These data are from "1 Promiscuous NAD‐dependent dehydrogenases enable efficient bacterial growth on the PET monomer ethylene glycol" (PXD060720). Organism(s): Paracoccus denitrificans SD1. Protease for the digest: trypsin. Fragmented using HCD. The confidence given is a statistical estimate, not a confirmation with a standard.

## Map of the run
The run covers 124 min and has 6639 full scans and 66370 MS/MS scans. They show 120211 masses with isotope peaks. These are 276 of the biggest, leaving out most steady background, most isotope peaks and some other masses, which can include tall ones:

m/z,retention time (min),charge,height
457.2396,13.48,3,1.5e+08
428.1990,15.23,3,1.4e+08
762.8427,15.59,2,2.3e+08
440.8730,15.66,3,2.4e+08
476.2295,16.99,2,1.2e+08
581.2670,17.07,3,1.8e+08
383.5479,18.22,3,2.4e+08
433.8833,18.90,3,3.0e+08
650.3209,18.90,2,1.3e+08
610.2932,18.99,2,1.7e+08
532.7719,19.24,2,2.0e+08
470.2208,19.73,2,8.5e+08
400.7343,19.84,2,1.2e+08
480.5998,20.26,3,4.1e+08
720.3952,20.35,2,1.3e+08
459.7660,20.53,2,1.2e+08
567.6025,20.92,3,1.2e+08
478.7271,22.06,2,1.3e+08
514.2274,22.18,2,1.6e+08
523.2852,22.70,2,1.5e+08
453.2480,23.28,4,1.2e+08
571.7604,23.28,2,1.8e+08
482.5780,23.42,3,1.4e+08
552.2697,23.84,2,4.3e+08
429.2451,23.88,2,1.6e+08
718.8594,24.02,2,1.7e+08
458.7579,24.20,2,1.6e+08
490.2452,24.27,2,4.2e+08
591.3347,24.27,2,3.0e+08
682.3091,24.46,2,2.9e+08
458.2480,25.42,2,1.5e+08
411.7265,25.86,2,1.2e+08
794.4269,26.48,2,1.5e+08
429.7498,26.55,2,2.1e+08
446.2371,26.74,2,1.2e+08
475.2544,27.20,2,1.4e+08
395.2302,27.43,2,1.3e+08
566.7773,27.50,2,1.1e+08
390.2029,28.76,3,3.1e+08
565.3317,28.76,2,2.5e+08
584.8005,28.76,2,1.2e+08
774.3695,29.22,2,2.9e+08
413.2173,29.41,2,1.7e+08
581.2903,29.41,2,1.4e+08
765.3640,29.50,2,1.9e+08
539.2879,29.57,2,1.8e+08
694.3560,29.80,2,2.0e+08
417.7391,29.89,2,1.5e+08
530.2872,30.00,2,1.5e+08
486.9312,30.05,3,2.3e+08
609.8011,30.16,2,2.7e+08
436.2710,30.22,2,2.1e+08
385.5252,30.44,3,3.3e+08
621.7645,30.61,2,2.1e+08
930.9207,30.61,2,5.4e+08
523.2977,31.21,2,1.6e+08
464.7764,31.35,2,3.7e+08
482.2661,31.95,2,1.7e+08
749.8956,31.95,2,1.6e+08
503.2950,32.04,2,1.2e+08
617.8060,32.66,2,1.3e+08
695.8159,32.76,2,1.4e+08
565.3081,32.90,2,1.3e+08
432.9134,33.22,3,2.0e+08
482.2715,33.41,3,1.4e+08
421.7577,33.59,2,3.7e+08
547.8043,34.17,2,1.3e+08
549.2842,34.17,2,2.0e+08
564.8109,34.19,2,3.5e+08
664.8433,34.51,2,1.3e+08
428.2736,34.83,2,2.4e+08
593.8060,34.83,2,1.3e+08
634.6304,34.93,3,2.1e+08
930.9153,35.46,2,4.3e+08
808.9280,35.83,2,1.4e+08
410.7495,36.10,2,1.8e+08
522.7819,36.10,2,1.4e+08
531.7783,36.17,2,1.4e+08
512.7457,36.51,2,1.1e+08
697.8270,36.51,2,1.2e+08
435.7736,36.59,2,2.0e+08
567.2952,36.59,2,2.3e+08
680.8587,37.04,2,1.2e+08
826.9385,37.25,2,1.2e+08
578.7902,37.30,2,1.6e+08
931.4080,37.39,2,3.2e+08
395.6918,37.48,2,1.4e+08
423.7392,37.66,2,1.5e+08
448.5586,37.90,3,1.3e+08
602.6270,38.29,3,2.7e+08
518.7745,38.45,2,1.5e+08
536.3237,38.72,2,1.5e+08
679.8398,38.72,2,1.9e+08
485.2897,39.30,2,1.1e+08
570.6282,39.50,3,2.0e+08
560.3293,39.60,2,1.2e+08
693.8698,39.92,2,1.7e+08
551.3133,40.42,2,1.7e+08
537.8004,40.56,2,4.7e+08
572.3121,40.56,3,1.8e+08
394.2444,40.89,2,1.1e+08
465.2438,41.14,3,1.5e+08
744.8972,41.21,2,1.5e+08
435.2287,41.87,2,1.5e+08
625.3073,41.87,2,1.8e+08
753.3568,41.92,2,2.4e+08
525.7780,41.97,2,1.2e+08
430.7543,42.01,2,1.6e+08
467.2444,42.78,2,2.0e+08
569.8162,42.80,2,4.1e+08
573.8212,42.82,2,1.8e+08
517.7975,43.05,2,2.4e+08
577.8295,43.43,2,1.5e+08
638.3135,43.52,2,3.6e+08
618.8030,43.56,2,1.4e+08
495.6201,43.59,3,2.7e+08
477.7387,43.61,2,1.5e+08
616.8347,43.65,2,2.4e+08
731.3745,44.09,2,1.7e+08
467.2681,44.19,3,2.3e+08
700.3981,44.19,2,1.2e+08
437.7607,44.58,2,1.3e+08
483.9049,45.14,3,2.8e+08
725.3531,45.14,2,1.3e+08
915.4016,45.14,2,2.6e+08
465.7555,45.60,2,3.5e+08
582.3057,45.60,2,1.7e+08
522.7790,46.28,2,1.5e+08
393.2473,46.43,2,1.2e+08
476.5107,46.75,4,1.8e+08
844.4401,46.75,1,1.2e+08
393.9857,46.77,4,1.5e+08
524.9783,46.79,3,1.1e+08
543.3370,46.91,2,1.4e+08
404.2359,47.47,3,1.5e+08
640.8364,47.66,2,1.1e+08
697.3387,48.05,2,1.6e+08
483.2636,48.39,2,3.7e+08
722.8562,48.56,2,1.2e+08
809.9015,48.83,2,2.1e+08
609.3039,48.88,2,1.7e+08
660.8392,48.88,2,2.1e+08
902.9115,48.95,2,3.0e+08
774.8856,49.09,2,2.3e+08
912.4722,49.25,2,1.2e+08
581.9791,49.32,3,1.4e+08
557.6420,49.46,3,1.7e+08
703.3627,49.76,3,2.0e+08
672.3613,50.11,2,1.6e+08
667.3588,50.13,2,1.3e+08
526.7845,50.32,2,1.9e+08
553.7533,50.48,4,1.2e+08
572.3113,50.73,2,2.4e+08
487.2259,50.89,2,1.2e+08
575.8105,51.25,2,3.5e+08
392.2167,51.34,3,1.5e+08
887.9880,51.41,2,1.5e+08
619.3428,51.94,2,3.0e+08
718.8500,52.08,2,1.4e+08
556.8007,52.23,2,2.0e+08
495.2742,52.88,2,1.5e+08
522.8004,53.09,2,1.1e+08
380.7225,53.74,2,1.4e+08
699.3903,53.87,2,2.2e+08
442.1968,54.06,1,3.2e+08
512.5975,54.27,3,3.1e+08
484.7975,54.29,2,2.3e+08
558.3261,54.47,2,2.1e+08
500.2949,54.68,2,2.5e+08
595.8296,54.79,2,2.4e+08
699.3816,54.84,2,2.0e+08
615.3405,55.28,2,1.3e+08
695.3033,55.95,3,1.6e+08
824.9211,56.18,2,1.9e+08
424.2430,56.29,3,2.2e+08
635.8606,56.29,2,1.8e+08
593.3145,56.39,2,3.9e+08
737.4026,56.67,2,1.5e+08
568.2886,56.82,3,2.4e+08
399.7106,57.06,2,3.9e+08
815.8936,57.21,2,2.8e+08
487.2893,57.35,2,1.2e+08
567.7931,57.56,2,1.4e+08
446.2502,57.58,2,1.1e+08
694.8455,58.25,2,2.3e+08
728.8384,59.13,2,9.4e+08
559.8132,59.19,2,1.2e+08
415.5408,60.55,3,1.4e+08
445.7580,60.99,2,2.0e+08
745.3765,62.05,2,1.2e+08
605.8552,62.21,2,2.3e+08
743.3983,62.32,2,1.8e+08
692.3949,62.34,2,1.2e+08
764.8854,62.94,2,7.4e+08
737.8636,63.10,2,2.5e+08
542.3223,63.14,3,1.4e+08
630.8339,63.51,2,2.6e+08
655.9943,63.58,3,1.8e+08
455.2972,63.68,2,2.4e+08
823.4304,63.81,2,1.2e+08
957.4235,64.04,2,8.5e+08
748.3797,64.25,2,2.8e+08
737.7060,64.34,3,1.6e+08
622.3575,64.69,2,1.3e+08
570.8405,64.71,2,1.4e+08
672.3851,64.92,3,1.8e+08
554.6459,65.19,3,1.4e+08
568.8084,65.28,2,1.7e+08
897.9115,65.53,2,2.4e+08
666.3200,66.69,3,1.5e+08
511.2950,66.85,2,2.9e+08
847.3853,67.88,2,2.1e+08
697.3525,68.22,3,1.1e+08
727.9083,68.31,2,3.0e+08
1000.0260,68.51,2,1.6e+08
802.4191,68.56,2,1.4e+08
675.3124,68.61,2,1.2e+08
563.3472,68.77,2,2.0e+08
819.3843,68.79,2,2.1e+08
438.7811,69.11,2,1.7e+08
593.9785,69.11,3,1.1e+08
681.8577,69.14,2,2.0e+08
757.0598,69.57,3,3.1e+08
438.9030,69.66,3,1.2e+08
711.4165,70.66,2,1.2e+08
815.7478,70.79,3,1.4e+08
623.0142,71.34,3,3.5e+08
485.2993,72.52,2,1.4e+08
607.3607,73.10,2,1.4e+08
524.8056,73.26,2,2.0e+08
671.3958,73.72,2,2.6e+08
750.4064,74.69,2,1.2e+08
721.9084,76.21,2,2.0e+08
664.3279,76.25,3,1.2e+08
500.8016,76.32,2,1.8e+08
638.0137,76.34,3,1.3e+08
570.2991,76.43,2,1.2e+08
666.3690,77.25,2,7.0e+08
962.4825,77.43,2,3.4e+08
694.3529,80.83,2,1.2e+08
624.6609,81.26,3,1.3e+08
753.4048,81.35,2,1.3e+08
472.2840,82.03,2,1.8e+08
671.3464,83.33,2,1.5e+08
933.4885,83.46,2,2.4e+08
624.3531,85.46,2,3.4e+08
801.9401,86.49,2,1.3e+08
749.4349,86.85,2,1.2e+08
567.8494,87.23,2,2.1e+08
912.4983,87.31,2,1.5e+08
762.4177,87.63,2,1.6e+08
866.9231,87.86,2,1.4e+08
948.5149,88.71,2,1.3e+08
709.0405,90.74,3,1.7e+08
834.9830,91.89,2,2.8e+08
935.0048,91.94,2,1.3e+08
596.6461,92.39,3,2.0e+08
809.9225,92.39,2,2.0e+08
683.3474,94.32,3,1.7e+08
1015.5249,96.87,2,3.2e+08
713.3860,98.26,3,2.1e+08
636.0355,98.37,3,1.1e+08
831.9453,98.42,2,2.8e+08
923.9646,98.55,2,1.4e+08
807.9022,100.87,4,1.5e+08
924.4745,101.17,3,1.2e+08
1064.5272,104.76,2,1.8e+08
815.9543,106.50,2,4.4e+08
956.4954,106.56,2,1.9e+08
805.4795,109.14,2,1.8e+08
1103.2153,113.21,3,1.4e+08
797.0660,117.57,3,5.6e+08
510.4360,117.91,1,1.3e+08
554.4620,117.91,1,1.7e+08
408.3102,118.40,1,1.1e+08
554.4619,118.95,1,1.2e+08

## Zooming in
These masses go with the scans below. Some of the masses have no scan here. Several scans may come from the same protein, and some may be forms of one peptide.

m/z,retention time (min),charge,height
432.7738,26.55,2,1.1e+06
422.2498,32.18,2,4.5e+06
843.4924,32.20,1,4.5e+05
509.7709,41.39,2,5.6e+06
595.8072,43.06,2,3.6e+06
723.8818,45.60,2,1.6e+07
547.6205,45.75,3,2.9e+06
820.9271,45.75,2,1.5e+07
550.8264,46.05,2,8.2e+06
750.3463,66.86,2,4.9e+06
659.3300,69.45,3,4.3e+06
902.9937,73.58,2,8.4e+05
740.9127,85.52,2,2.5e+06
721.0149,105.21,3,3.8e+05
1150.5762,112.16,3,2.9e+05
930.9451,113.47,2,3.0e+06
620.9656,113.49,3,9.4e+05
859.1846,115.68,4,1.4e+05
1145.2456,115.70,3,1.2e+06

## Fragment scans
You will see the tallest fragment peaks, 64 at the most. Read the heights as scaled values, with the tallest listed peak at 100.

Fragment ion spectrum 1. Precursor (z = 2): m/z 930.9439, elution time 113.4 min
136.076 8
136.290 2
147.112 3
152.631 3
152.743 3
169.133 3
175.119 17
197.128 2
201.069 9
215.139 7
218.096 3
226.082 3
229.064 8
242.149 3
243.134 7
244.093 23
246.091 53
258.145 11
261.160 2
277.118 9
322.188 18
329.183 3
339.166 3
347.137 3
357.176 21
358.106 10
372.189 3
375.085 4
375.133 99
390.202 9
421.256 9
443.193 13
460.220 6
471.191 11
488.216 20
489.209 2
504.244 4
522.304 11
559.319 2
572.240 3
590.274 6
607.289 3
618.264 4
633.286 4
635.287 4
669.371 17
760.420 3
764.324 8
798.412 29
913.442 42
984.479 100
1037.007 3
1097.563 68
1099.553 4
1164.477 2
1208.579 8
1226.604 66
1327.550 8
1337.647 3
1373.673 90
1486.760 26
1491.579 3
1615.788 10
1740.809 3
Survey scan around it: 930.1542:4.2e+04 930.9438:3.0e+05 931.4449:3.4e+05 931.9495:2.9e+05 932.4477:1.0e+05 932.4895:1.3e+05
Candidate: MNELFEIADEFTVFR
Estimated probability: 0.99
Ion assignments:
175.119  y1
215.139  int(EL-CO)
218.096  a2
226.082  int(NE-H2O)
229.064  b2-NH3
243.134  int(EL)
244.093  int(NE)
246.091  b2
261.160  int(LF)
277.118  int(FE)
322.188  y2
339.166  int(NEL-H2O)
347.137  a3
357.176  int(NEL)
358.106  b3-NH3
372.189  int(ELF-H2O)
375.133  b3
390.202  int(ELF)
421.256  y3
460.220  a4
471.191  b4-NH3
488.216  b4
504.244  int(NELF)
522.304  y4
607.289  a5
618.264  b5-NH3
635.287  b5
669.371  y5
764.324  b6
798.412  y6
913.442  y7
984.479  y8
1097.563  y9
1226.604  y10
1373.673  y11
1486.760  y12
1615.788  y13

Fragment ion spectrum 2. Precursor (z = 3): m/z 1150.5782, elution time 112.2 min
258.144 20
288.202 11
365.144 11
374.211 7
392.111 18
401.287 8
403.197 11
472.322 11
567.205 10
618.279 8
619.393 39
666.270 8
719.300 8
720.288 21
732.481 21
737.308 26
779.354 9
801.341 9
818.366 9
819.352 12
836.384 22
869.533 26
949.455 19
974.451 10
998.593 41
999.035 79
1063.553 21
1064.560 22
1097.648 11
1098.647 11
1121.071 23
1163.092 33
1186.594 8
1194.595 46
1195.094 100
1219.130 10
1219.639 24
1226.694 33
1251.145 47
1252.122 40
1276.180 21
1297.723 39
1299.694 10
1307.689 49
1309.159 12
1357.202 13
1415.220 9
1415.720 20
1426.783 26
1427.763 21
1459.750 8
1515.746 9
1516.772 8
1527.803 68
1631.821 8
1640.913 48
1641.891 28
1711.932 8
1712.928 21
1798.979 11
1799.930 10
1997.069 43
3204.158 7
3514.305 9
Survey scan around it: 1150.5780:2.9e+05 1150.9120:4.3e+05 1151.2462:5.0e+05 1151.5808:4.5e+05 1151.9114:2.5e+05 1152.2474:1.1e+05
Candidate: AVSYNSDVLIM[Oxidation]DEPTSAITEAEVEHLFAIIR
Estimated probability: 0.99
Ion assignments:
258.144  b3
288.202  y2
365.144  int(SYN)
374.211  int(LIM[Oxidation])
392.111  int(M[Oxidation]DE)
401.287  y3
403.197  b4-H2O
472.322  y4
619.393  y5
719.300  b7-H2O
720.288  b7-NH3
732.481  y6
737.308  b7
818.366  b8-H2O
819.352  b8-NH3
836.384  b8
869.533  y7
949.455  b9
998.593  y8
999.035  y18++
1063.553  y19++
1097.648  y9
1098.647  y9 M+1
1121.071  y20++
1194.595  y21++
1195.094  y21++ M+1
1219.130  y22-CH4SO++
1219.639  y22-CH4SO++ M+1
1226.694  y10
1251.145  y22++
1297.723  y11
1307.689  y23++
1357.202  y24++
1426.783  y12
1527.803  y13
1631.821  y29-NH3++
1640.913  y14
1711.932  y15
1798.979  y16
1997.069  y18

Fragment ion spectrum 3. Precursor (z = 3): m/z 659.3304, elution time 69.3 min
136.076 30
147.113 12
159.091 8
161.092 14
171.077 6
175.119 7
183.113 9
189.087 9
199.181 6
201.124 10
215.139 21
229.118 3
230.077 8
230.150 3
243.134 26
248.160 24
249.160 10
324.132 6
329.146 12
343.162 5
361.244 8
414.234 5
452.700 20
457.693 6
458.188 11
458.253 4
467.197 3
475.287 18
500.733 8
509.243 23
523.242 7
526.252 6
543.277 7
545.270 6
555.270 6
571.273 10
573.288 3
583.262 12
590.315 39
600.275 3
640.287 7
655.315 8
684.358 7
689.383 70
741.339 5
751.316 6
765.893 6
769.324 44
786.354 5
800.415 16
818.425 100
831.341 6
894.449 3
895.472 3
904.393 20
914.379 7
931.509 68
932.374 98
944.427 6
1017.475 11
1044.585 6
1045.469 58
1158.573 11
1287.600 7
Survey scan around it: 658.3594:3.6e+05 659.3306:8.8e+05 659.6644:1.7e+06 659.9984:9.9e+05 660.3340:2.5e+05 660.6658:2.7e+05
Candidate: TSAWHGEYILEVDNITK
Estimated probability: 0.99
Ion assignments:
136.076  imm Y
147.113  y1
159.091  imm W
161.092  a2
171.077  b2-H2O
189.087  b2
201.124  int(EV-CO)
215.139  int(IT)
229.118  int(EV)
230.077  int(DN)
230.150  y2-H2O
243.134  int(LE)
248.160  y2
324.132  int(HGE)
329.146  int(VDN)
343.162  int(DNI)
361.244  y3
457.693  b8-H2O++
458.188  int(EVDN)
475.287  y4
523.242  b9++
555.270  a5
573.288  y5-NH3
583.262  b5
590.315  y5
640.287  b6
689.383  y6
751.316  b7-H2O
765.893  y13++
769.324  b7
800.415  y7-H2O
818.425  y7
894.449  y15++
914.379  b8-H2O
931.509  y8
1017.475  a9
1044.585  y9
1045.469  b9
1287.600  b11

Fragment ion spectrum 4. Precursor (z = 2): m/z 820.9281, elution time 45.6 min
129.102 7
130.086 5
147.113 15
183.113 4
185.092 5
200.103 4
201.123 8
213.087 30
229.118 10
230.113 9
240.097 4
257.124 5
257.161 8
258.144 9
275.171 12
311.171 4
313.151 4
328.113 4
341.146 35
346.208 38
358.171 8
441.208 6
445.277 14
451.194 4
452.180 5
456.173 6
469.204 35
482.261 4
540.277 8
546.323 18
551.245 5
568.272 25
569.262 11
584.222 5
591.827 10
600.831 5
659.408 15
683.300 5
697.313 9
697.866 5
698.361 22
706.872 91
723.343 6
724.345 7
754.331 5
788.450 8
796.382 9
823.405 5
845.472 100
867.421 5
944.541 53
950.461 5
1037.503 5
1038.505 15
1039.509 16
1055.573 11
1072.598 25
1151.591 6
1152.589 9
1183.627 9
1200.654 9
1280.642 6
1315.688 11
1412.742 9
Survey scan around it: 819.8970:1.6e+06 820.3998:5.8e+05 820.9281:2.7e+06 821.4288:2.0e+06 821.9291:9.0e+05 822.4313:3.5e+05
Candidate: LDPDQQVGELTVAQK
Estimated probability: 0.99
Ion assignments:
129.102  y1-H2O
130.086  y1-NH3
147.113  y1
185.092  int(DP-CO)
200.103  int(AQ)
201.123  a2
213.087  int(DP)
229.118  b2
257.124  int(QQ)
257.161  y2-H2O
258.144  y2-NH3
275.171  y2
328.113  int(DPD)
341.146  int(PDQ)
346.208  y3
445.277  y4
456.173  int(DPDQ)
469.204  int(PDQQ)
546.323  y5
551.245  b5-H2O
568.272  int(PDQQV)
569.262  b5
591.827  y11-H2O++
600.831  y11++
659.408  y6
697.313  b6
697.866  y13-H2O++
698.361  y13-NH3++
706.872  y13++
788.450  y7
796.382  b7
845.472  y8
944.541  y9
1055.573  y10-NH3
1072.598  y10
1183.627  y11-NH3
1200.654  y11
1315.688  y12
1412.742  y13

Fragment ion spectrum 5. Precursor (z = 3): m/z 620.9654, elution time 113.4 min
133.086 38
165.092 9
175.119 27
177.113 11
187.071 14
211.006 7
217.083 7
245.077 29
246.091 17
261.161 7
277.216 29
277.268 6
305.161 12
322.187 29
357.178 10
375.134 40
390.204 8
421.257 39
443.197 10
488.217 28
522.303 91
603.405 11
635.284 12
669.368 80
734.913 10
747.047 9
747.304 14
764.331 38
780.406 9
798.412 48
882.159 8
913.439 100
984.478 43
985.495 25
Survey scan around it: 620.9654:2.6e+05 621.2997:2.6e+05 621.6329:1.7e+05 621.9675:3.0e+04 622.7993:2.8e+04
Same neutral mass as scan 1, at another charge and at about the same time. The peaks in common include scan 1's y1, y2, y3, y4, y5, y6, y7 and y8.
Candidate: MNELFEIADEFTVFR
Estimated probability: 0.99
Ion assignments:
175.119  y1
187.071  int(AD)
217.083  int(DE-CO)
245.077  int(DE)
246.091  b2
261.161  int(LF)
305.161  y2-NH3
322.187  y2
357.178  int(NEL)
375.134  b3
390.204  int(ELF)
421.257  y3
488.217  b4
522.303  y4
635.284  b5
669.368  y5
747.304  b6-NH3
764.331  b6
780.406  y6-H2O
798.412  y6
913.439  y7
984.478  y8

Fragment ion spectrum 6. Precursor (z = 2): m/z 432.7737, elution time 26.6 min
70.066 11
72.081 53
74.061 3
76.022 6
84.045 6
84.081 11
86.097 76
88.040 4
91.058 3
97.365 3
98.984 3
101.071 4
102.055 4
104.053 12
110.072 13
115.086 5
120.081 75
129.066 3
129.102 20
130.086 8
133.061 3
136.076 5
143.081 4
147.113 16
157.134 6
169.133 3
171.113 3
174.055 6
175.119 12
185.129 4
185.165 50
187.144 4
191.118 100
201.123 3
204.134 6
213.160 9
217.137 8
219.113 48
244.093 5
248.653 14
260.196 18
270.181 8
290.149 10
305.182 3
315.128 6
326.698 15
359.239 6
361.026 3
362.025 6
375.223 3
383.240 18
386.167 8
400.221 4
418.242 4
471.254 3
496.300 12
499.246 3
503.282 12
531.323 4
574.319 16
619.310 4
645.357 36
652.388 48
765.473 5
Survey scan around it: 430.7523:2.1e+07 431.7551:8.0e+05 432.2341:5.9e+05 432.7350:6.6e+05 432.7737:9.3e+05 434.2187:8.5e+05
Candidate: VIGVHALR
Estimated probability: 0.99
Ion assignments:
72.081  imm V
86.097  imm L/I
110.072  imm H
175.119  y1
185.165  a2
213.160  b2
248.653  y4++
270.181  b3
326.698  y6++
359.239  y3
383.240  y7++
496.300  y4
652.388  y6
765.473  y7
Apparently also in the isolation window: AFAAGADIK, 2+, precursor 432.23. Ions: y1 147.113, b2 219.113, y2 260.196, b3 290.149, y3 375.223, y5 503.282, y6 574.319, y7 645.357

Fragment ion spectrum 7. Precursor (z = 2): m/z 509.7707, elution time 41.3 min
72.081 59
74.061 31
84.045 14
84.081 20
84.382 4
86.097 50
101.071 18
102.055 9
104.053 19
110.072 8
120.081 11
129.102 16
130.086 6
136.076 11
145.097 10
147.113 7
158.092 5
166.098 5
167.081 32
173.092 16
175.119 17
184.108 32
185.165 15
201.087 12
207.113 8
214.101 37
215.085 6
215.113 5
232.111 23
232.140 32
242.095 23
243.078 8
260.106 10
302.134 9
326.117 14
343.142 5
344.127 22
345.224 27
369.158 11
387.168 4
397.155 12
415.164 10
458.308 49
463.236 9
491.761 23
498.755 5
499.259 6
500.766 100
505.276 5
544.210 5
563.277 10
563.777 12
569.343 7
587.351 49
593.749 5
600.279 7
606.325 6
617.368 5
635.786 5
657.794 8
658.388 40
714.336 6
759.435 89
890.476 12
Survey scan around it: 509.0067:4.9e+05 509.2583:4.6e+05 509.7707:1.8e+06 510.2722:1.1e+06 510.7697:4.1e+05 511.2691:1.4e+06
Candidate: QMTAELLGR
Estimated probability: 0.99
Ion assignments:
74.061  imm T
84.045  imm E-H2O
86.097  imm L/I
101.071  a1
102.055  imm E
104.053  imm M
145.097  int(TA-CO)
158.092  y1-NH3
173.092  int(TA)
175.119  y1
201.087  int(AE)
215.113  y2-NH3
232.111  a2
232.140  y2
242.095  b2-H2O
243.078  b2-NH3
260.106  b2
302.134  int(TAE)
343.142  b3-H2O
344.127  b3-NH3
345.224  y3
415.164  b4-NH3
458.308  y4
500.766  precursor-H2O++
544.210  b5-NH3
569.343  y5-H2O
587.351  y5
658.388  y6
759.435  y7
890.476  y8

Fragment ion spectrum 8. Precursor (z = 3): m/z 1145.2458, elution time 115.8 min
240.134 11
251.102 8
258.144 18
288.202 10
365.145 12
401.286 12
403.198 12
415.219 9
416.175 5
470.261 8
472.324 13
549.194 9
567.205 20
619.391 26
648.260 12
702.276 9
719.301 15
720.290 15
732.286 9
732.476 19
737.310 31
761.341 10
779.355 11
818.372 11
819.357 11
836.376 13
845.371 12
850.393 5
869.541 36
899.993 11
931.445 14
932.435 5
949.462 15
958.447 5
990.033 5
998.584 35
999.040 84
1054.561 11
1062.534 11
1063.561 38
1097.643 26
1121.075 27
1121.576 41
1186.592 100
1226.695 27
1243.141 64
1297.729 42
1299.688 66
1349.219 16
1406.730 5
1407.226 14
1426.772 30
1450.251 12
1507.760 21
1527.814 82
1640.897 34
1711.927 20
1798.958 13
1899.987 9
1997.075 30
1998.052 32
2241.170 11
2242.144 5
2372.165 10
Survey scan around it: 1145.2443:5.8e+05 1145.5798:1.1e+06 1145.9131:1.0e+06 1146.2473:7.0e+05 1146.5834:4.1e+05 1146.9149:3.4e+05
Relative to scan 2, this peptide measures about 16.00 Da lighter. Recurring here: scan 2's y13, y14, y15, y16, y18, y18++, y19++ and y20++. Shifted by that mass, divided by the ion's charge: that scan's y21++ to 1186.592, y22++ to 1243.141, y23++ to 1299.688, y24++ to 1349.219.
Candidate: AVSYNSDVLIMDEPTSAITEAEVEHLFAIIR
Estimated probability: 0.99
Ion assignments:
240.134  b3-H2O
251.102  int(SY)
258.144  b3
288.202  y2
365.145  int(SYN)
401.286  y3
403.198  b4-H2O
415.219  int(SDVL)
416.175  int(NSDV)
470.261  int(PTSAI)
472.324  y4
619.391  y5
719.301  b7-H2O
720.290  b7-NH3
732.476  y6
737.310  b7
818.372  b8-H2O
819.357  b8-NH3
836.376  b8
869.541  y7
899.993  y16++
931.445  b9-H2O
932.435  b9-NH3
949.462  b9
990.033  y18-H2O++
998.584  y8
999.040  y18++
1054.561  y19-H2O++
1062.534  b10
1063.561  y19++
1097.643  y9
1121.075  y20++
1121.576  y20++ M+1
1186.592  y21++
1226.695  y10
1243.141  y22++
1297.729  y11
1299.688  y23++
1349.219  y24++
1406.730  y25++
1407.226  y25++ M+1
1426.772  y12
1450.251  y26++
1527.814  y13
1640.897  y14
1711.927  y15
1798.958  y16
1899.987  y17
1997.075  y18
2241.170  y20
2372.165  y21

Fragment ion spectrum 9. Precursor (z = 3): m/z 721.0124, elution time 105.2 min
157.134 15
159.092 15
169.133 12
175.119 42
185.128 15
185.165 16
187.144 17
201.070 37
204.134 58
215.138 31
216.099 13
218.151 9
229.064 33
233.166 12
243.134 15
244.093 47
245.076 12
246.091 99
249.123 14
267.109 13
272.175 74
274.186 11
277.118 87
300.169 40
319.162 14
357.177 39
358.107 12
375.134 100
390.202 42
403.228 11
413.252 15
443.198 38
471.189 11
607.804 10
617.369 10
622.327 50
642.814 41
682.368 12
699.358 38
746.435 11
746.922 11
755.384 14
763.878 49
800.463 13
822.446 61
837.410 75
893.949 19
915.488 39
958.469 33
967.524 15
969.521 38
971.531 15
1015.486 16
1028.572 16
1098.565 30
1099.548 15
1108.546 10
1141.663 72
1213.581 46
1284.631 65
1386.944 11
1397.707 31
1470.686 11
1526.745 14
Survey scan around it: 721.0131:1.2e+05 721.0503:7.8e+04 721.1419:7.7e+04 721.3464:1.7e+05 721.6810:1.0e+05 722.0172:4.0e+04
Compared with scan 5, the neutral mass is about 300.14 Da heavier. Shared peaks include that scan's b2 and b3. Shifted by that mass: scan 5's y2 to 622.327 (y5 here), y4 to 822.446 (y7 here), y5 to 969.521 (y8 here), y6 to 1098.565 (y9 here), y7 to 1213.581 (y10 here).
Candidate: MNELFEIADEFTVFRDGK
Estimated probability: 0.99
Ion assignments:
157.134  int(IA-CO)
185.128  int(IA)
204.134  y2
215.138  int(EL-CO)
216.099  int(NE-CO)
229.064  b2-NH3
243.134  int(EL)
244.093  int(NE)
245.076  int(DE)
246.091  b2
249.123  int(FT)
277.118  int(FE)
319.162  y3
357.177  int(NEL)
358.107  b3-NH3
375.134  b3
390.202  int(ELF)
471.189  b4-NH3
622.327  y5
642.814  y11++
699.358  y12++
763.878  y13++
822.446  y7
837.410  y14++
893.949  y15++
958.469  y16++
969.521  y8
1015.486  y17++
1098.565  y9
1213.581  y10
1284.631  y11
1397.707  y12
1526.745  y13

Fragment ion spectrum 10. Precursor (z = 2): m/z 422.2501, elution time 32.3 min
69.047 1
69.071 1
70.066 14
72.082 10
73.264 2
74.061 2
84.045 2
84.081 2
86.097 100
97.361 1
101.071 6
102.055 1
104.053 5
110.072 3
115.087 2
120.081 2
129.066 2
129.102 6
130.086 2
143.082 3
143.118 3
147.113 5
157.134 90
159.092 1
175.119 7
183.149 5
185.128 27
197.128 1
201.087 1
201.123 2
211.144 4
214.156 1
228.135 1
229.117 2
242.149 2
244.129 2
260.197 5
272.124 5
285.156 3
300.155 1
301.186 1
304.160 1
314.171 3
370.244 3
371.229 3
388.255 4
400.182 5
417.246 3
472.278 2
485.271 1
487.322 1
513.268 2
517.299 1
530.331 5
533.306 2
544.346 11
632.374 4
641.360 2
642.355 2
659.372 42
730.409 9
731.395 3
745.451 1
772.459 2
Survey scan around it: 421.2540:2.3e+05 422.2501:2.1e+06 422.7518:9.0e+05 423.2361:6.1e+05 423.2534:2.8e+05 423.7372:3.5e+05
Candidate: ALDGVQLK
Estimated probability: 0.99
Ion assignments:
72.082  imm V
84.045  imm Q-NH3
84.081  imm K-NH3
86.097  imm L/I
101.071  imm Q
129.102  y1-H2O
130.086  y1-NH3
147.113  y1
157.134  a2
185.128  b2
201.123  int(LD-CO)
214.156  int(QL-CO)
228.135  int(VQ)
229.117  int(LD)
242.149  int(QL)
260.197  y2
272.124  int(DGV)
285.156  int(GVQ)
300.155  b3
370.244  y3-H2O
371.229  y3-NH3
388.255  y3
400.182  int(DGVQ)
487.322  y4
544.346  y5
641.360  y6-H2O
659.372  y6
772.459  y7

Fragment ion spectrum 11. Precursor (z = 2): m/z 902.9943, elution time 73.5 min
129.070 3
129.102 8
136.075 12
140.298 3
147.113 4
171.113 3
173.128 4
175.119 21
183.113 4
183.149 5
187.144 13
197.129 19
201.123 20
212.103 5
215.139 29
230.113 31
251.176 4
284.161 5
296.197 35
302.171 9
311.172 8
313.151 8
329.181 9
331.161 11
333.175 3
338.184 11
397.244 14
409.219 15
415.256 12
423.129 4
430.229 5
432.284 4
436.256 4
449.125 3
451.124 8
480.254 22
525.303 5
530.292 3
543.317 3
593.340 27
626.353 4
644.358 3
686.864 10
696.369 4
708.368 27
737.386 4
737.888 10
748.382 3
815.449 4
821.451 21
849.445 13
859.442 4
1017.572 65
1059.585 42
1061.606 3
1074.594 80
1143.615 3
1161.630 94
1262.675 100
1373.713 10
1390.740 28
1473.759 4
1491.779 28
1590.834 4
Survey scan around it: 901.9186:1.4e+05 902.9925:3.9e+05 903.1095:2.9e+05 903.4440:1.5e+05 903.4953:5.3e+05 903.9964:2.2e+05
Candidate: LTVTQTSGPVLDIAAYR
Estimated probability: 0.99
Ion assignments:
136.075  imm Y
173.128  int(TV-CO)
175.119  y1
183.113  int(TV-H2O)
187.144  a2
197.129  b2-H2O
201.123  int(TV)
212.103  int(TQ-H2O)
215.139  b2
230.113  int(TQ)
284.161  int(TVT-H2O)
296.197  b3-H2O
302.171  int(TVT)
311.172  int(VTQ-H2O)
313.151  int(TQT-H2O)
329.181  int(VTQ)
331.161  int(TQT)
338.184  y2
397.244  b4-H2O
409.219  y3
415.256  b4
430.229  int(TVTQ)
480.254  y4
525.303  b5-H2O
543.317  b5
593.340  y5
626.353  b6-H2O
644.358  b6
686.864  y13-H2O++
708.368  y6
737.386  y14-H2O++
737.888  y14-NH3++
821.451  y7
1017.572  y9
1074.594  y10
1143.615  y11-H2O
1161.630  y11
1262.675  y12
1373.713  y13-NH3
1390.740  y13
1473.759  y14-H2O
1491.779  y14
1590.834  y15

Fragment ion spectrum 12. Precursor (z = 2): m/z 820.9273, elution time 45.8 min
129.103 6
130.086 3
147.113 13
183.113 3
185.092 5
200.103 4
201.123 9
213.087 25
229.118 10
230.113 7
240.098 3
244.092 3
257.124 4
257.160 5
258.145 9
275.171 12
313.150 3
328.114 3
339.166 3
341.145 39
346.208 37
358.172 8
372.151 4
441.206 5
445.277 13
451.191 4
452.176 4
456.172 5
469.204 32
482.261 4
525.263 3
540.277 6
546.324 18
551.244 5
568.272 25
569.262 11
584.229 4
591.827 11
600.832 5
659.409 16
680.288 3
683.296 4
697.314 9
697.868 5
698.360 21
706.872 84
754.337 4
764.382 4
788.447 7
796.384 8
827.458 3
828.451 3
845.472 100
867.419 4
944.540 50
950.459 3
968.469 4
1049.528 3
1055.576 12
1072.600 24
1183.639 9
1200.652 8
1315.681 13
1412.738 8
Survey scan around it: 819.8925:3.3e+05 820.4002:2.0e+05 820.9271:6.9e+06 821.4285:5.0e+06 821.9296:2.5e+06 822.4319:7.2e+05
The same precursor as scan 4 and at about the same time. Shared peaks include that scan's y8, y9, y10, y11, y11++, y12, y13 and y13++.
Candidate: LDPDQQVGELTVAQK
Estimated probability: 0.99
Ion assignments:
129.103  y1-H2O
130.086  y1-NH3
147.113  y1
185.092  int(DP-CO)
200.103  int(AQ)
201.123  a2
213.087  int(DP)
229.118  b2
244.092  int(DQ)
257.124  int(QQ)
257.160  y2-H2O
258.145  y2-NH3
275.171  y2
328.114  int(DPD)
341.145  int(PDQ)
346.208  y3
372.151  int(DQQ)
445.277  y4
456.172  int(DPDQ)
469.204  int(PDQQ)
546.324  y5
551.244  b5-H2O
568.272  int(PDQQV)
569.262  b5
591.827  y11-H2O++
600.832  y11++
659.409  y6
680.288  b6-NH3
697.314  b6
697.868  y13-H2O++
698.360  y13-NH3++
706.872  y13++
764.382  y14++
788.447  y7
796.384  b7
827.458  y8-H2O
828.451  y8-NH3
845.472  y8
944.540  y9
1055.576  y10-NH3
1072.600  y10
1183.639  y11-NH3
1200.652  y11
1315.681  y12
1412.738  y13

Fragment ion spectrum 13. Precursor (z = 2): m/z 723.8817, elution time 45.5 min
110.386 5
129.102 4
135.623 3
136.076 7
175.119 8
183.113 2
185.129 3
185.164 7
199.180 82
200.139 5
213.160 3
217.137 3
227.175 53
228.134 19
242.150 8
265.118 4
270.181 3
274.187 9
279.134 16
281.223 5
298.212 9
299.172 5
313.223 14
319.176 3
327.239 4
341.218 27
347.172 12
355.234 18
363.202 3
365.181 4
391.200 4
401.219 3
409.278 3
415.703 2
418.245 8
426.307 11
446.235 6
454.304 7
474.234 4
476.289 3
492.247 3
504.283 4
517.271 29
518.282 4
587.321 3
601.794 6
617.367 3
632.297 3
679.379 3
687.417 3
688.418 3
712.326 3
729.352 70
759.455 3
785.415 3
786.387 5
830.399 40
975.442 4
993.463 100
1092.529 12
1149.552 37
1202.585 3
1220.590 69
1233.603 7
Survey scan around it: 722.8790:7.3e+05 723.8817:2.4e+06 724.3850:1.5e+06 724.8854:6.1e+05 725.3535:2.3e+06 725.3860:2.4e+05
Candidate: IIAGVYTPDGGEVR
Estimated probability: 0.99
Ion assignments:
136.076  imm Y
175.119  y1
185.129  int(IA)
199.180  a2
227.175  b2
228.134  int(AGV)
242.150  int(IAG)
265.118  int(YT)
274.187  y2
298.212  b3
327.239  a4
341.218  int(IAGV)
355.234  b4
365.181  y7++
391.200  int(AGVY)
415.703  y8++
426.307  a5
454.304  b5
517.271  y5
601.794  y12-H2O++
617.367  b6
632.297  y6
712.326  y7-NH3
729.352  y7
830.399  y8
993.463  y9
1092.529  y10
1149.552  y11
1202.585  y12-H2O
1220.590  y12

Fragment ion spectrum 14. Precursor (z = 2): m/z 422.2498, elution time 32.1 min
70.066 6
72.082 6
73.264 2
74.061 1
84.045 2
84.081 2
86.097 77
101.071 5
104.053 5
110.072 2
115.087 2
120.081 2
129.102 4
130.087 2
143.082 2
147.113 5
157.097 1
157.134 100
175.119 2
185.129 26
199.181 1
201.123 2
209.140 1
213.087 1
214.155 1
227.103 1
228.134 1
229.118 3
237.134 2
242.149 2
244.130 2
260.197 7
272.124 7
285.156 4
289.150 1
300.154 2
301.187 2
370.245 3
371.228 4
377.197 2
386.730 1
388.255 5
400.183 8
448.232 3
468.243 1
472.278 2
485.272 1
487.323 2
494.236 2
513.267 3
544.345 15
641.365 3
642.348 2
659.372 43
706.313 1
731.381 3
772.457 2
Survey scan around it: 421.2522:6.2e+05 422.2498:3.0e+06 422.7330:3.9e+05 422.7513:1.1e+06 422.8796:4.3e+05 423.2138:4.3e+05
Same precursor as scan 10 and at about the same time. Shared peaks include that scan's b3, y1, y2, y3, y4, y5, y6 and y7.
Candidate: ALDGVQLK
Estimated probability: 0.99
Ion assignments:
72.082  imm V
84.045  imm Q-NH3
84.081  imm K-NH3
86.097  imm L/I
101.071  imm Q
129.102  y1-H2O
130.087  y1-NH3
147.113  y1
157.097  int(GV)
157.134  a2
185.129  b2
201.123  int(LD-CO)
214.155  int(QL-CO)
228.134  int(VQ)
229.118  int(LD)
242.149  int(QL)
260.197  y2
272.124  int(DGV)
285.156  int(GVQ)
300.154  b3
370.245  y3-H2O
371.228  y3-NH3
386.730  y7++
388.255  y3
400.183  int(DGVQ)
487.323  y4
544.345  y5
641.365  y6-H2O
642.348  y6-NH3
659.372  y6
772.457  y7

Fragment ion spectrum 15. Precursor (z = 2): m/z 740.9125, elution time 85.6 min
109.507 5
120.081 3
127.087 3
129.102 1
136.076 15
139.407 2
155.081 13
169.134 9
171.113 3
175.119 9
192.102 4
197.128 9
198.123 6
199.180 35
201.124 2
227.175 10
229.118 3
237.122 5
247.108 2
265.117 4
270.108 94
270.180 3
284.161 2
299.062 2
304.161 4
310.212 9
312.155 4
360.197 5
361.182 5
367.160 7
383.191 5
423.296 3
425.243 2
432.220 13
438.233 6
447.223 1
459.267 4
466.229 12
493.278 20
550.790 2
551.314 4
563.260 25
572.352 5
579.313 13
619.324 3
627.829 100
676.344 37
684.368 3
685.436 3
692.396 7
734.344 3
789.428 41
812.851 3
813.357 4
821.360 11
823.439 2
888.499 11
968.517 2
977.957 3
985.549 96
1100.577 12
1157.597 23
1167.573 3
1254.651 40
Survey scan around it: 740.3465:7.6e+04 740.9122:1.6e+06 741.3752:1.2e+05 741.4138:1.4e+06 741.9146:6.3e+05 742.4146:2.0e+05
Candidate: LLPGDPVLLMAGER
Estimated probability: 0.99
Ion assignments:
127.087  int(PG-CO)
155.081  int(PG)
169.134  int(PV-CO)
175.119  y1
197.128  int(PV)
199.180  a2
227.175  b2
270.108  int(PGD)
304.161  y2
310.212  int(PVL)
312.155  int(DPV)
361.182  y3
367.160  int(PGDP)
383.191  int(LPGD)
423.296  int(PVLL)
432.220  y4
466.229  int(PGDPV)
493.278  y9++
550.790  y10++
563.260  y5
579.313  int(PGDPVL)
627.829  y12++
676.344  y6
684.368  y13++
692.396  b7
789.428  y7
888.499  y8
968.517  y9-NH3
985.549  y9
1100.577  y10
1157.597  y11
1254.651  y12

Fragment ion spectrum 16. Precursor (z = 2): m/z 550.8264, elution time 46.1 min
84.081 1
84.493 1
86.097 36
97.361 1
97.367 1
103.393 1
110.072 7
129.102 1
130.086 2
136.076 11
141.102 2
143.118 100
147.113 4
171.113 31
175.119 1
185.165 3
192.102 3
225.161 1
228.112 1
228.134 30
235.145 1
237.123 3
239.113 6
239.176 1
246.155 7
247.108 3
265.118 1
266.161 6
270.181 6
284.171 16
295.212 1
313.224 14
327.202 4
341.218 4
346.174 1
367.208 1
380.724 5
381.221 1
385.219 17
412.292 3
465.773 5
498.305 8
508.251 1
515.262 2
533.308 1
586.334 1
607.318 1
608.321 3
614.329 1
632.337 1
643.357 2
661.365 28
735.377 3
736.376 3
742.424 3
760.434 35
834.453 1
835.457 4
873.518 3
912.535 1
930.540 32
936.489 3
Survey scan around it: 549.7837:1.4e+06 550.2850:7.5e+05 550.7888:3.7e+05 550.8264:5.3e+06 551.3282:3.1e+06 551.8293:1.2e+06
Candidate: GIGIVYITHK
Estimated probability: 0.99
Ion assignments:
84.081  imm K-NH3
86.097  imm L/I
110.072  imm H
129.102  y1-H2O
130.086  y1-NH3
136.076  imm Y
143.118  a2
147.113  y1
171.113  b2
228.134  b3
239.113  int(TH)
266.161  y2-H2O
270.181  int(GIV)
284.171  y2
313.224  a4
341.218  b4
367.208  y3-H2O
380.724  y6++
385.219  y3
465.773  y8++
498.305  y4
515.262  int(YITH)
643.357  y5-H2O
661.365  y5
742.424  y6-H2O
760.434  y6
873.518  y7
912.535  y8-H2O
930.540  y8

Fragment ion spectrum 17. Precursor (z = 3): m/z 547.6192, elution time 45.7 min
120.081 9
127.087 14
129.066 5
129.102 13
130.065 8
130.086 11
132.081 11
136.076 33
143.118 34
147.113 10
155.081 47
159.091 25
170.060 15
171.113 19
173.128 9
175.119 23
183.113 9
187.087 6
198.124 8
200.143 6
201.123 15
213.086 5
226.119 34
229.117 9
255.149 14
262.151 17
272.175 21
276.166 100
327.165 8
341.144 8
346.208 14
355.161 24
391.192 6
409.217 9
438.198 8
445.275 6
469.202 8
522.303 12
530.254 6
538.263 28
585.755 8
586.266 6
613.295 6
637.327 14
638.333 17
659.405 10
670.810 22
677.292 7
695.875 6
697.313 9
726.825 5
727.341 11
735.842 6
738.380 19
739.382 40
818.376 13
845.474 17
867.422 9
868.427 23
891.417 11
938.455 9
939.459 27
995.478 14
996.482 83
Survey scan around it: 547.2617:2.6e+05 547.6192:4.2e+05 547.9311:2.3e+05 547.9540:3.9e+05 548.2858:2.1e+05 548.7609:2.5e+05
The same neutral mass as scan 12, in a different charge state and at about the same time. Shared peaks include scan 12's b2, b6, y1, y3, y4, y6 and y8.
Candidate: LDPDQQVGELTVAQK
Estimated probability: 0.90
Ion assignments:
129.102  y1-H2O
130.086  y1-NH3
147.113  y1
201.123  a2
229.117  b2
346.208  y3
445.275  y4
659.405  y6
697.313  b6
845.474  y8

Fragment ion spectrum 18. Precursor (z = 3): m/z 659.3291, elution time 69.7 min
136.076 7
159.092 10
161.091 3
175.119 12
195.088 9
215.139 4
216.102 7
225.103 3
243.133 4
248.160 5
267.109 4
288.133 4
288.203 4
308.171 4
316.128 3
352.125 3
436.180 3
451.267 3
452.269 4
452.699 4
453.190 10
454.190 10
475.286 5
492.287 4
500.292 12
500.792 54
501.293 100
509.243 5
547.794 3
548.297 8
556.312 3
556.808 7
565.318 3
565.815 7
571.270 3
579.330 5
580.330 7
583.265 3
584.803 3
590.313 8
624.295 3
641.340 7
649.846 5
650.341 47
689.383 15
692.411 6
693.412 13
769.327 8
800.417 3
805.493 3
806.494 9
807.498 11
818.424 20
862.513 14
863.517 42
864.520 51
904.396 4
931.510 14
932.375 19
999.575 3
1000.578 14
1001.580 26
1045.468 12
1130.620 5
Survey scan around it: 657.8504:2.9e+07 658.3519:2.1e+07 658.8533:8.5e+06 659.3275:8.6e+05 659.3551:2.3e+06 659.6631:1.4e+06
The same precursor as scan 3 and at about the same time. The peaks in common include scan 3's b7, b9, y2, y4, y5, y6, y7 and y8.
Candidate: TSAWHGEYILEVDNITK
Estimated probability: 0.99
Ion assignments:
136.076  imm Y
159.092  imm W
161.091  a2
248.160  y2
475.286  y4
583.265  b5
590.313  y5
689.383  y6
769.327  b7
800.417  y7-H2O
818.424  y7
931.510  y8
1045.468  b9
Apparently also in the isolation window: WEHGLLQYLR, 2+, precursor 657.85. Ions: y1 175.119, y2 288.203, b2 316.128, y3 451.267, b3 453.190, y5 692.411, y6 805.493, y7 862.513, y8 999.575

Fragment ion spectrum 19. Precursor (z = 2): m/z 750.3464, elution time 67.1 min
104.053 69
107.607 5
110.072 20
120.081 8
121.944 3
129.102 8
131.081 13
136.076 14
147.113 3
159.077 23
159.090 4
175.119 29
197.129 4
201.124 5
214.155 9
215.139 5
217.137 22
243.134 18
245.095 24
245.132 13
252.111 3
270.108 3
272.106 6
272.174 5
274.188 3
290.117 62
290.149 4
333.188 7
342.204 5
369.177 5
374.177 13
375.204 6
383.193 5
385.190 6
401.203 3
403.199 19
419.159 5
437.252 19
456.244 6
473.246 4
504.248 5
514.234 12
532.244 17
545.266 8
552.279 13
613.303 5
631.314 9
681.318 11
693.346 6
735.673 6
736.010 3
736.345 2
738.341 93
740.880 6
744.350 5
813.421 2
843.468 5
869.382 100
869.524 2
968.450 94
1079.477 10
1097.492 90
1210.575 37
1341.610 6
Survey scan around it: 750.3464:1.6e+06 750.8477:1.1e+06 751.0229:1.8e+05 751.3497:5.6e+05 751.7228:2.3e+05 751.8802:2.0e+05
Candidate: SAMLEVMGEDYVR
Estimated probability: 0.99
Ion assignments:
104.053  imm M
131.081  a2
136.076  imm Y
159.077  b2
175.119  y1
215.139  int(LE-CO)
217.137  int(ML-CO)
243.134  int(LE)
245.132  int(ML)
272.106  b3-H2O
274.188  y2
290.117  b3
342.204  int(LEV)
374.177  int(MLE)
375.204  a4
385.190  b4-H2O
403.199  b4
437.252  y3
473.246  int(MLEV)
504.248  a5
514.234  b5-H2O
532.244  b5
552.279  y4
613.303  b6-H2O
631.314  b6
681.318  y5
738.341  y6
869.382  y7
968.450  y8
1079.477  y9-H2O
1097.492  y9
1210.575  y10
1341.610  y11

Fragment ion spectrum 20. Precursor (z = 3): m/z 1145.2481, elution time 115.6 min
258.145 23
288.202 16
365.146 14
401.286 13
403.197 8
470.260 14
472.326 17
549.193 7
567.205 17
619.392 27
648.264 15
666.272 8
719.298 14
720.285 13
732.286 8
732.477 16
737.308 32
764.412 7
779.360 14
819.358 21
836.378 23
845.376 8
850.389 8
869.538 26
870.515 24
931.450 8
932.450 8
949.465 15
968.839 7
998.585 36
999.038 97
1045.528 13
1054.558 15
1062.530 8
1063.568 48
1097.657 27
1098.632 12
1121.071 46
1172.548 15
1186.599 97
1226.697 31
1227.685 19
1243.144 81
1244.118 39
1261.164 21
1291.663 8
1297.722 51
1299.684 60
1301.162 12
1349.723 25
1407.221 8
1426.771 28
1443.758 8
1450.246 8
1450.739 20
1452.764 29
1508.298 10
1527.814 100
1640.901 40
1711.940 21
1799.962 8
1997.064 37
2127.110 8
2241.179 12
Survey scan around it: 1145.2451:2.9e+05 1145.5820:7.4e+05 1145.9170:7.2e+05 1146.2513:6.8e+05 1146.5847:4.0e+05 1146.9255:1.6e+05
The same precursor as scan 8 and at about the same time. The peaks in common include that scan's y18++, y19++, y20, y20++, y21++, y22++, y23++ and y26++.
Candidate: AVSYNSDVLIMDEPTSAITEAEVEHLFAIIR
Estimated probability: 0.99
Ion assignments:
258.145  b3
288.202  y2
365.146  int(SYN)
401.286  y3
403.197  b4-H2O
470.260  int(PTSAI)
472.326  y4
619.392  y5
719.298  b7-H2O
720.285  b7-NH3
732.477  y6
737.308  b7
764.412  y13++
819.358  b8-NH3
836.378  b8
869.538  y7
931.450  b9-H2O
932.450  b9-NH3
949.465  b9
998.585  y8
999.038  y18++
1045.528  b10-NH3
1054.558  y19-H2O++
1062.530  b10
1063.568  y19++
1097.657  y9
1121.071  y20++
1186.599  y21++
1226.697  y10
1243.144  y22++
1297.722  y11
1299.684  y23++
1426.771  y12
1450.246  y26++
1450.739  y26++ M+1
1527.814  y13
1640.901  y14
1711.940  y15
1997.064  y18
2241.179  y20

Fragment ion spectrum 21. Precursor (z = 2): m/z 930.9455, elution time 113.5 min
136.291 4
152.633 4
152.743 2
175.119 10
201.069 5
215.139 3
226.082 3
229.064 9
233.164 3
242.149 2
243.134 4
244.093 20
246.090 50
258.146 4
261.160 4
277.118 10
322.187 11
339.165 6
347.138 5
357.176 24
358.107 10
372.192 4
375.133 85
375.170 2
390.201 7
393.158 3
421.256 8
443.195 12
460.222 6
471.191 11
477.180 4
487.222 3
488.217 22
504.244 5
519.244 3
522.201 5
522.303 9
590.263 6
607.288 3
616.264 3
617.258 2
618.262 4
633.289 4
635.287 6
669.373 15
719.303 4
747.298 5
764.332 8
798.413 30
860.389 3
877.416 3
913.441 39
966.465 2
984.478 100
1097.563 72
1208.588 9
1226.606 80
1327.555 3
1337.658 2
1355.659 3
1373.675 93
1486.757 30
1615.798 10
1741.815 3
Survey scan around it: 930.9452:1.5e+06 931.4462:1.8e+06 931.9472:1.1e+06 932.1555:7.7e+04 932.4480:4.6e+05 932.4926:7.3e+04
The same neutral mass as scan 5, in a different charge state and at about the same time. Shared peaks include scan 5's y1, y2, y3, y4, y5, y6, y7 and y8.
Candidate: MNELFEIADEFTVFR
Estimated probability: 0.99
Ion assignments:
175.119  y1
215.139  int(EL-CO)
226.082  int(NE-H2O)
229.064  b2-NH3
233.164  int(LF-CO)
243.134  int(EL)
244.093  int(NE)
246.090  b2
261.160  int(LF)
277.118  int(FE)
322.187  y2
339.165  int(NEL-H2O)
347.138  a3
357.176  int(NEL)
358.107  b3-NH3
372.192  int(ELF-H2O)
375.133  b3
390.201  int(ELF)
421.256  y3
460.222  a4
471.191  b4-NH3
488.217  b4
504.244  int(NELF)
519.244  int(ELFE)
522.303  y4
607.288  a5
618.262  b5-NH3
635.287  b5
669.373  y5
747.298  b6-NH3
764.332  b6
798.413  y6
860.389  b7-NH3
877.416  b7
913.441  y7
966.465  y8-H2O
984.478  y8
1097.563  y9
1208.588  y10-H2O
1226.606  y10
1355.659  y11-H2O
1373.675  y11
1486.757  y12
1615.798  y13

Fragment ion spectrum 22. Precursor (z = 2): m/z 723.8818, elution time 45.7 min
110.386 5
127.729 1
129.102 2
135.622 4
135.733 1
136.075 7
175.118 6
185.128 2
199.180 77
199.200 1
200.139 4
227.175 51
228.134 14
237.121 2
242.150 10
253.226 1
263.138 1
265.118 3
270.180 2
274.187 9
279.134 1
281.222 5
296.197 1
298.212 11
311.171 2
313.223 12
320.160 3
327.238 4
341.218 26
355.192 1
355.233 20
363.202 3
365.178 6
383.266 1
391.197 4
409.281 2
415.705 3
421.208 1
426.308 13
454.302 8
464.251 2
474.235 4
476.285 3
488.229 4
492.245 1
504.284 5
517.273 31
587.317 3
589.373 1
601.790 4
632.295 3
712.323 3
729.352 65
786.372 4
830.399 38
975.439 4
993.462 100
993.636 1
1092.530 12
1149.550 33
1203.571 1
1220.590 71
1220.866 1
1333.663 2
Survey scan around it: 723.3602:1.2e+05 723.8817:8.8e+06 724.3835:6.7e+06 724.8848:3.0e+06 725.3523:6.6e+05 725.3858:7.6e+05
The same precursor as scan 13 and at about the same time. Recurring here: scan 13's y7, y7++, y8, y8++, y9, y10, y11 and y12.
Candidate: IIAGVYTPDGGEVR
Estimated probability: 0.99
Ion assignments:
136.075  imm Y
175.118  y1
185.128  int(IA)
199.180  a2
227.175  b2
228.134  int(AGV)
237.121  int(YT-CO)
242.150  int(IAG)
263.138  int(VY)
265.118  int(YT)
274.187  y2
298.212  b3
320.160  int(GVY)
327.238  a4
341.218  int(IAGV)
355.233  b4
365.178  y7++
391.197  int(AGVY)
415.705  y8++
421.208  int(GVYT)
426.308  a5
454.302  b5
488.229  y9-H2O++
517.273  y5
601.790  y12-H2O++
632.295  y6
712.323  y7-NH3
729.352  y7
830.399  y8
993.462  y9
1092.530  y10
1149.550  y11
1203.571  y12-NH3
1220.590  y12
1333.663  y13

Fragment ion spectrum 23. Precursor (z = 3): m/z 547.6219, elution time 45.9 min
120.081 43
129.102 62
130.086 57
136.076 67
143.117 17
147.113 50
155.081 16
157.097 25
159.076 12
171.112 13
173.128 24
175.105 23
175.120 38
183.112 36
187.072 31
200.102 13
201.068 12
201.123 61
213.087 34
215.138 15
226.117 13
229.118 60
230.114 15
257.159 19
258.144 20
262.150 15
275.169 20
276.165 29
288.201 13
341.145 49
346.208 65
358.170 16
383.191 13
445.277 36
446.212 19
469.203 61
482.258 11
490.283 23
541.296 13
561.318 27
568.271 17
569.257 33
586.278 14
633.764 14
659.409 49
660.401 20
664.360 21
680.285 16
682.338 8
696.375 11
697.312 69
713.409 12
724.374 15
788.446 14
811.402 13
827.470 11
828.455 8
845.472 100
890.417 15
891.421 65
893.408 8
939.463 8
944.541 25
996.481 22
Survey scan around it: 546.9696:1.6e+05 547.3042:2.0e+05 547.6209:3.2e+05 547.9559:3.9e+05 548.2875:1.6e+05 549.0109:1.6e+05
The same neutral mass as scan 4, at another charge and at about the same time. The peaks in common include scan 4's y1, y2, y3, y4, y6, y7, y8 and y9.
Candidate: LDPDQQVGELTVAQK
Estimated probability: 0.99
Ion assignments:
129.102  y1-H2O
130.086  y1-NH3
147.113  y1
201.123  a2
229.118  b2
257.159  y2-H2O
258.144  y2-NH3
275.169  y2
341.145  int(PDQ)
346.208  y3
445.277  y4
469.203  int(PDQQ)
568.271  int(PDQQV)
569.257  b5
659.409  y6
680.285  b6-NH3
697.312  b6
788.446  y7
845.472  y8
944.541  y9

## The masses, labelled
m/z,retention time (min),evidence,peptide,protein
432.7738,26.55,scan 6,VIGVHALR,Binding-protein-dependent transport systems inner membrane component (A1B2M3)
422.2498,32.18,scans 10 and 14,ALDGVQLK,Ribose/galactose/methyl galactoside import ATP-binding protein (A1B2N6)
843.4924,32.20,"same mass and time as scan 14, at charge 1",ALDGVQLK,Ribose/galactose/methyl galactoside import ATP-binding protein (A1B2N6)
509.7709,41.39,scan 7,QMTAELLGR,Ribose/galactose/methyl galactoside import ATP-binding protein (A1B2N6)
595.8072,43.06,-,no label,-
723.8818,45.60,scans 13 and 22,IIAGVYTPDGGEVR,Ribose/galactose/methyl galactoside import ATP-binding protein (A1B2N6)
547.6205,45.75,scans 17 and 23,LDPDQQVGELTVAQK,Ribose/galactose/methyl galactoside import ATP-binding protein (A1B2N6)
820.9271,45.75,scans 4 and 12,LDPDQQVGELTVAQK,Ribose/galactose/methyl galactoside import ATP-binding protein (A1B2N6)
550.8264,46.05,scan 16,GIGIVYITHK,Ribose/galactose/methyl galactoside import ATP-binding protein (A1B2N6)
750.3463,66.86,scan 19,SAMLEVMGEDYVR,Binding-protein-dependent transport systems inner membrane component (A1B2M3)
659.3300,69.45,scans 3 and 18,TSAWHGEYILEVDNITK,Ribose/galactose/methyl galactoside import ATP-binding protein (A1B2N6)
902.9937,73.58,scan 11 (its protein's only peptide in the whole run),LTVTQTSGPVLDIAAYR,Uncharacterized protein (A1AZX1) (rests on one peptide)
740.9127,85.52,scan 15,LLPGDPVLLMAGER,Binding-protein-dependent transport systems inner membrane component (A1B2M3)
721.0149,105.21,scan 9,MNELFEIADEFTVFRDGK,Ribose/galactose/methyl galactoside import ATP-binding protein (A1B2N6)
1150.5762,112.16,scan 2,AVSYNSDVLIM[Oxidation]DEPTSAITEAEVEHLFAIIR,Ribose/galactose/methyl galactoside import ATP-binding protein (A1B2N6)
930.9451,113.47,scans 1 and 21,MNELFEIADEFTVFR,Ribose/galactose/methyl galactoside import ATP-binding protein (A1B2N6)
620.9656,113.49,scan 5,MNELFEIADEFTVFR,Ribose/galactose/methyl galactoside import ATP-binding protein (A1B2N6)
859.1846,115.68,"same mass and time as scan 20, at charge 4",AVSYNSDVLIMDEPTSAITEAEVEHLFAIIR,Ribose/galactose/methyl galactoside import ATP-binding protein (A1B2N6)
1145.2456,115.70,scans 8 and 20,AVSYNSDVLIMDEPTSAITEAEVEHLFAIIR,Ribose/galactose/methyl galactoside import ATP-binding protein (A1B2N6)

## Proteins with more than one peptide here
- Scans 1, 2, 3, 4, 5, 7, 8, 9, 10, 12, 13, 14, 16, 17, 18, 20, 21, 22 and 23: 9 peptides of Ribose/galactose/methyl galactoside import ATP-binding protein (Pden_1683, A1B2N6). These scans cover residues 5-21, 28-35, 58-71, 129-137, 142-156, 164-194 and 200-227 of its 503 residues.
- Scans 6, 15 and 19: 3 peptides of Binding-protein-dependent transport systems inner membrane component (Pden_1670, A1B2M3). These scans cover residues 29-42, 223-235 and 247-254 of its 335 residues.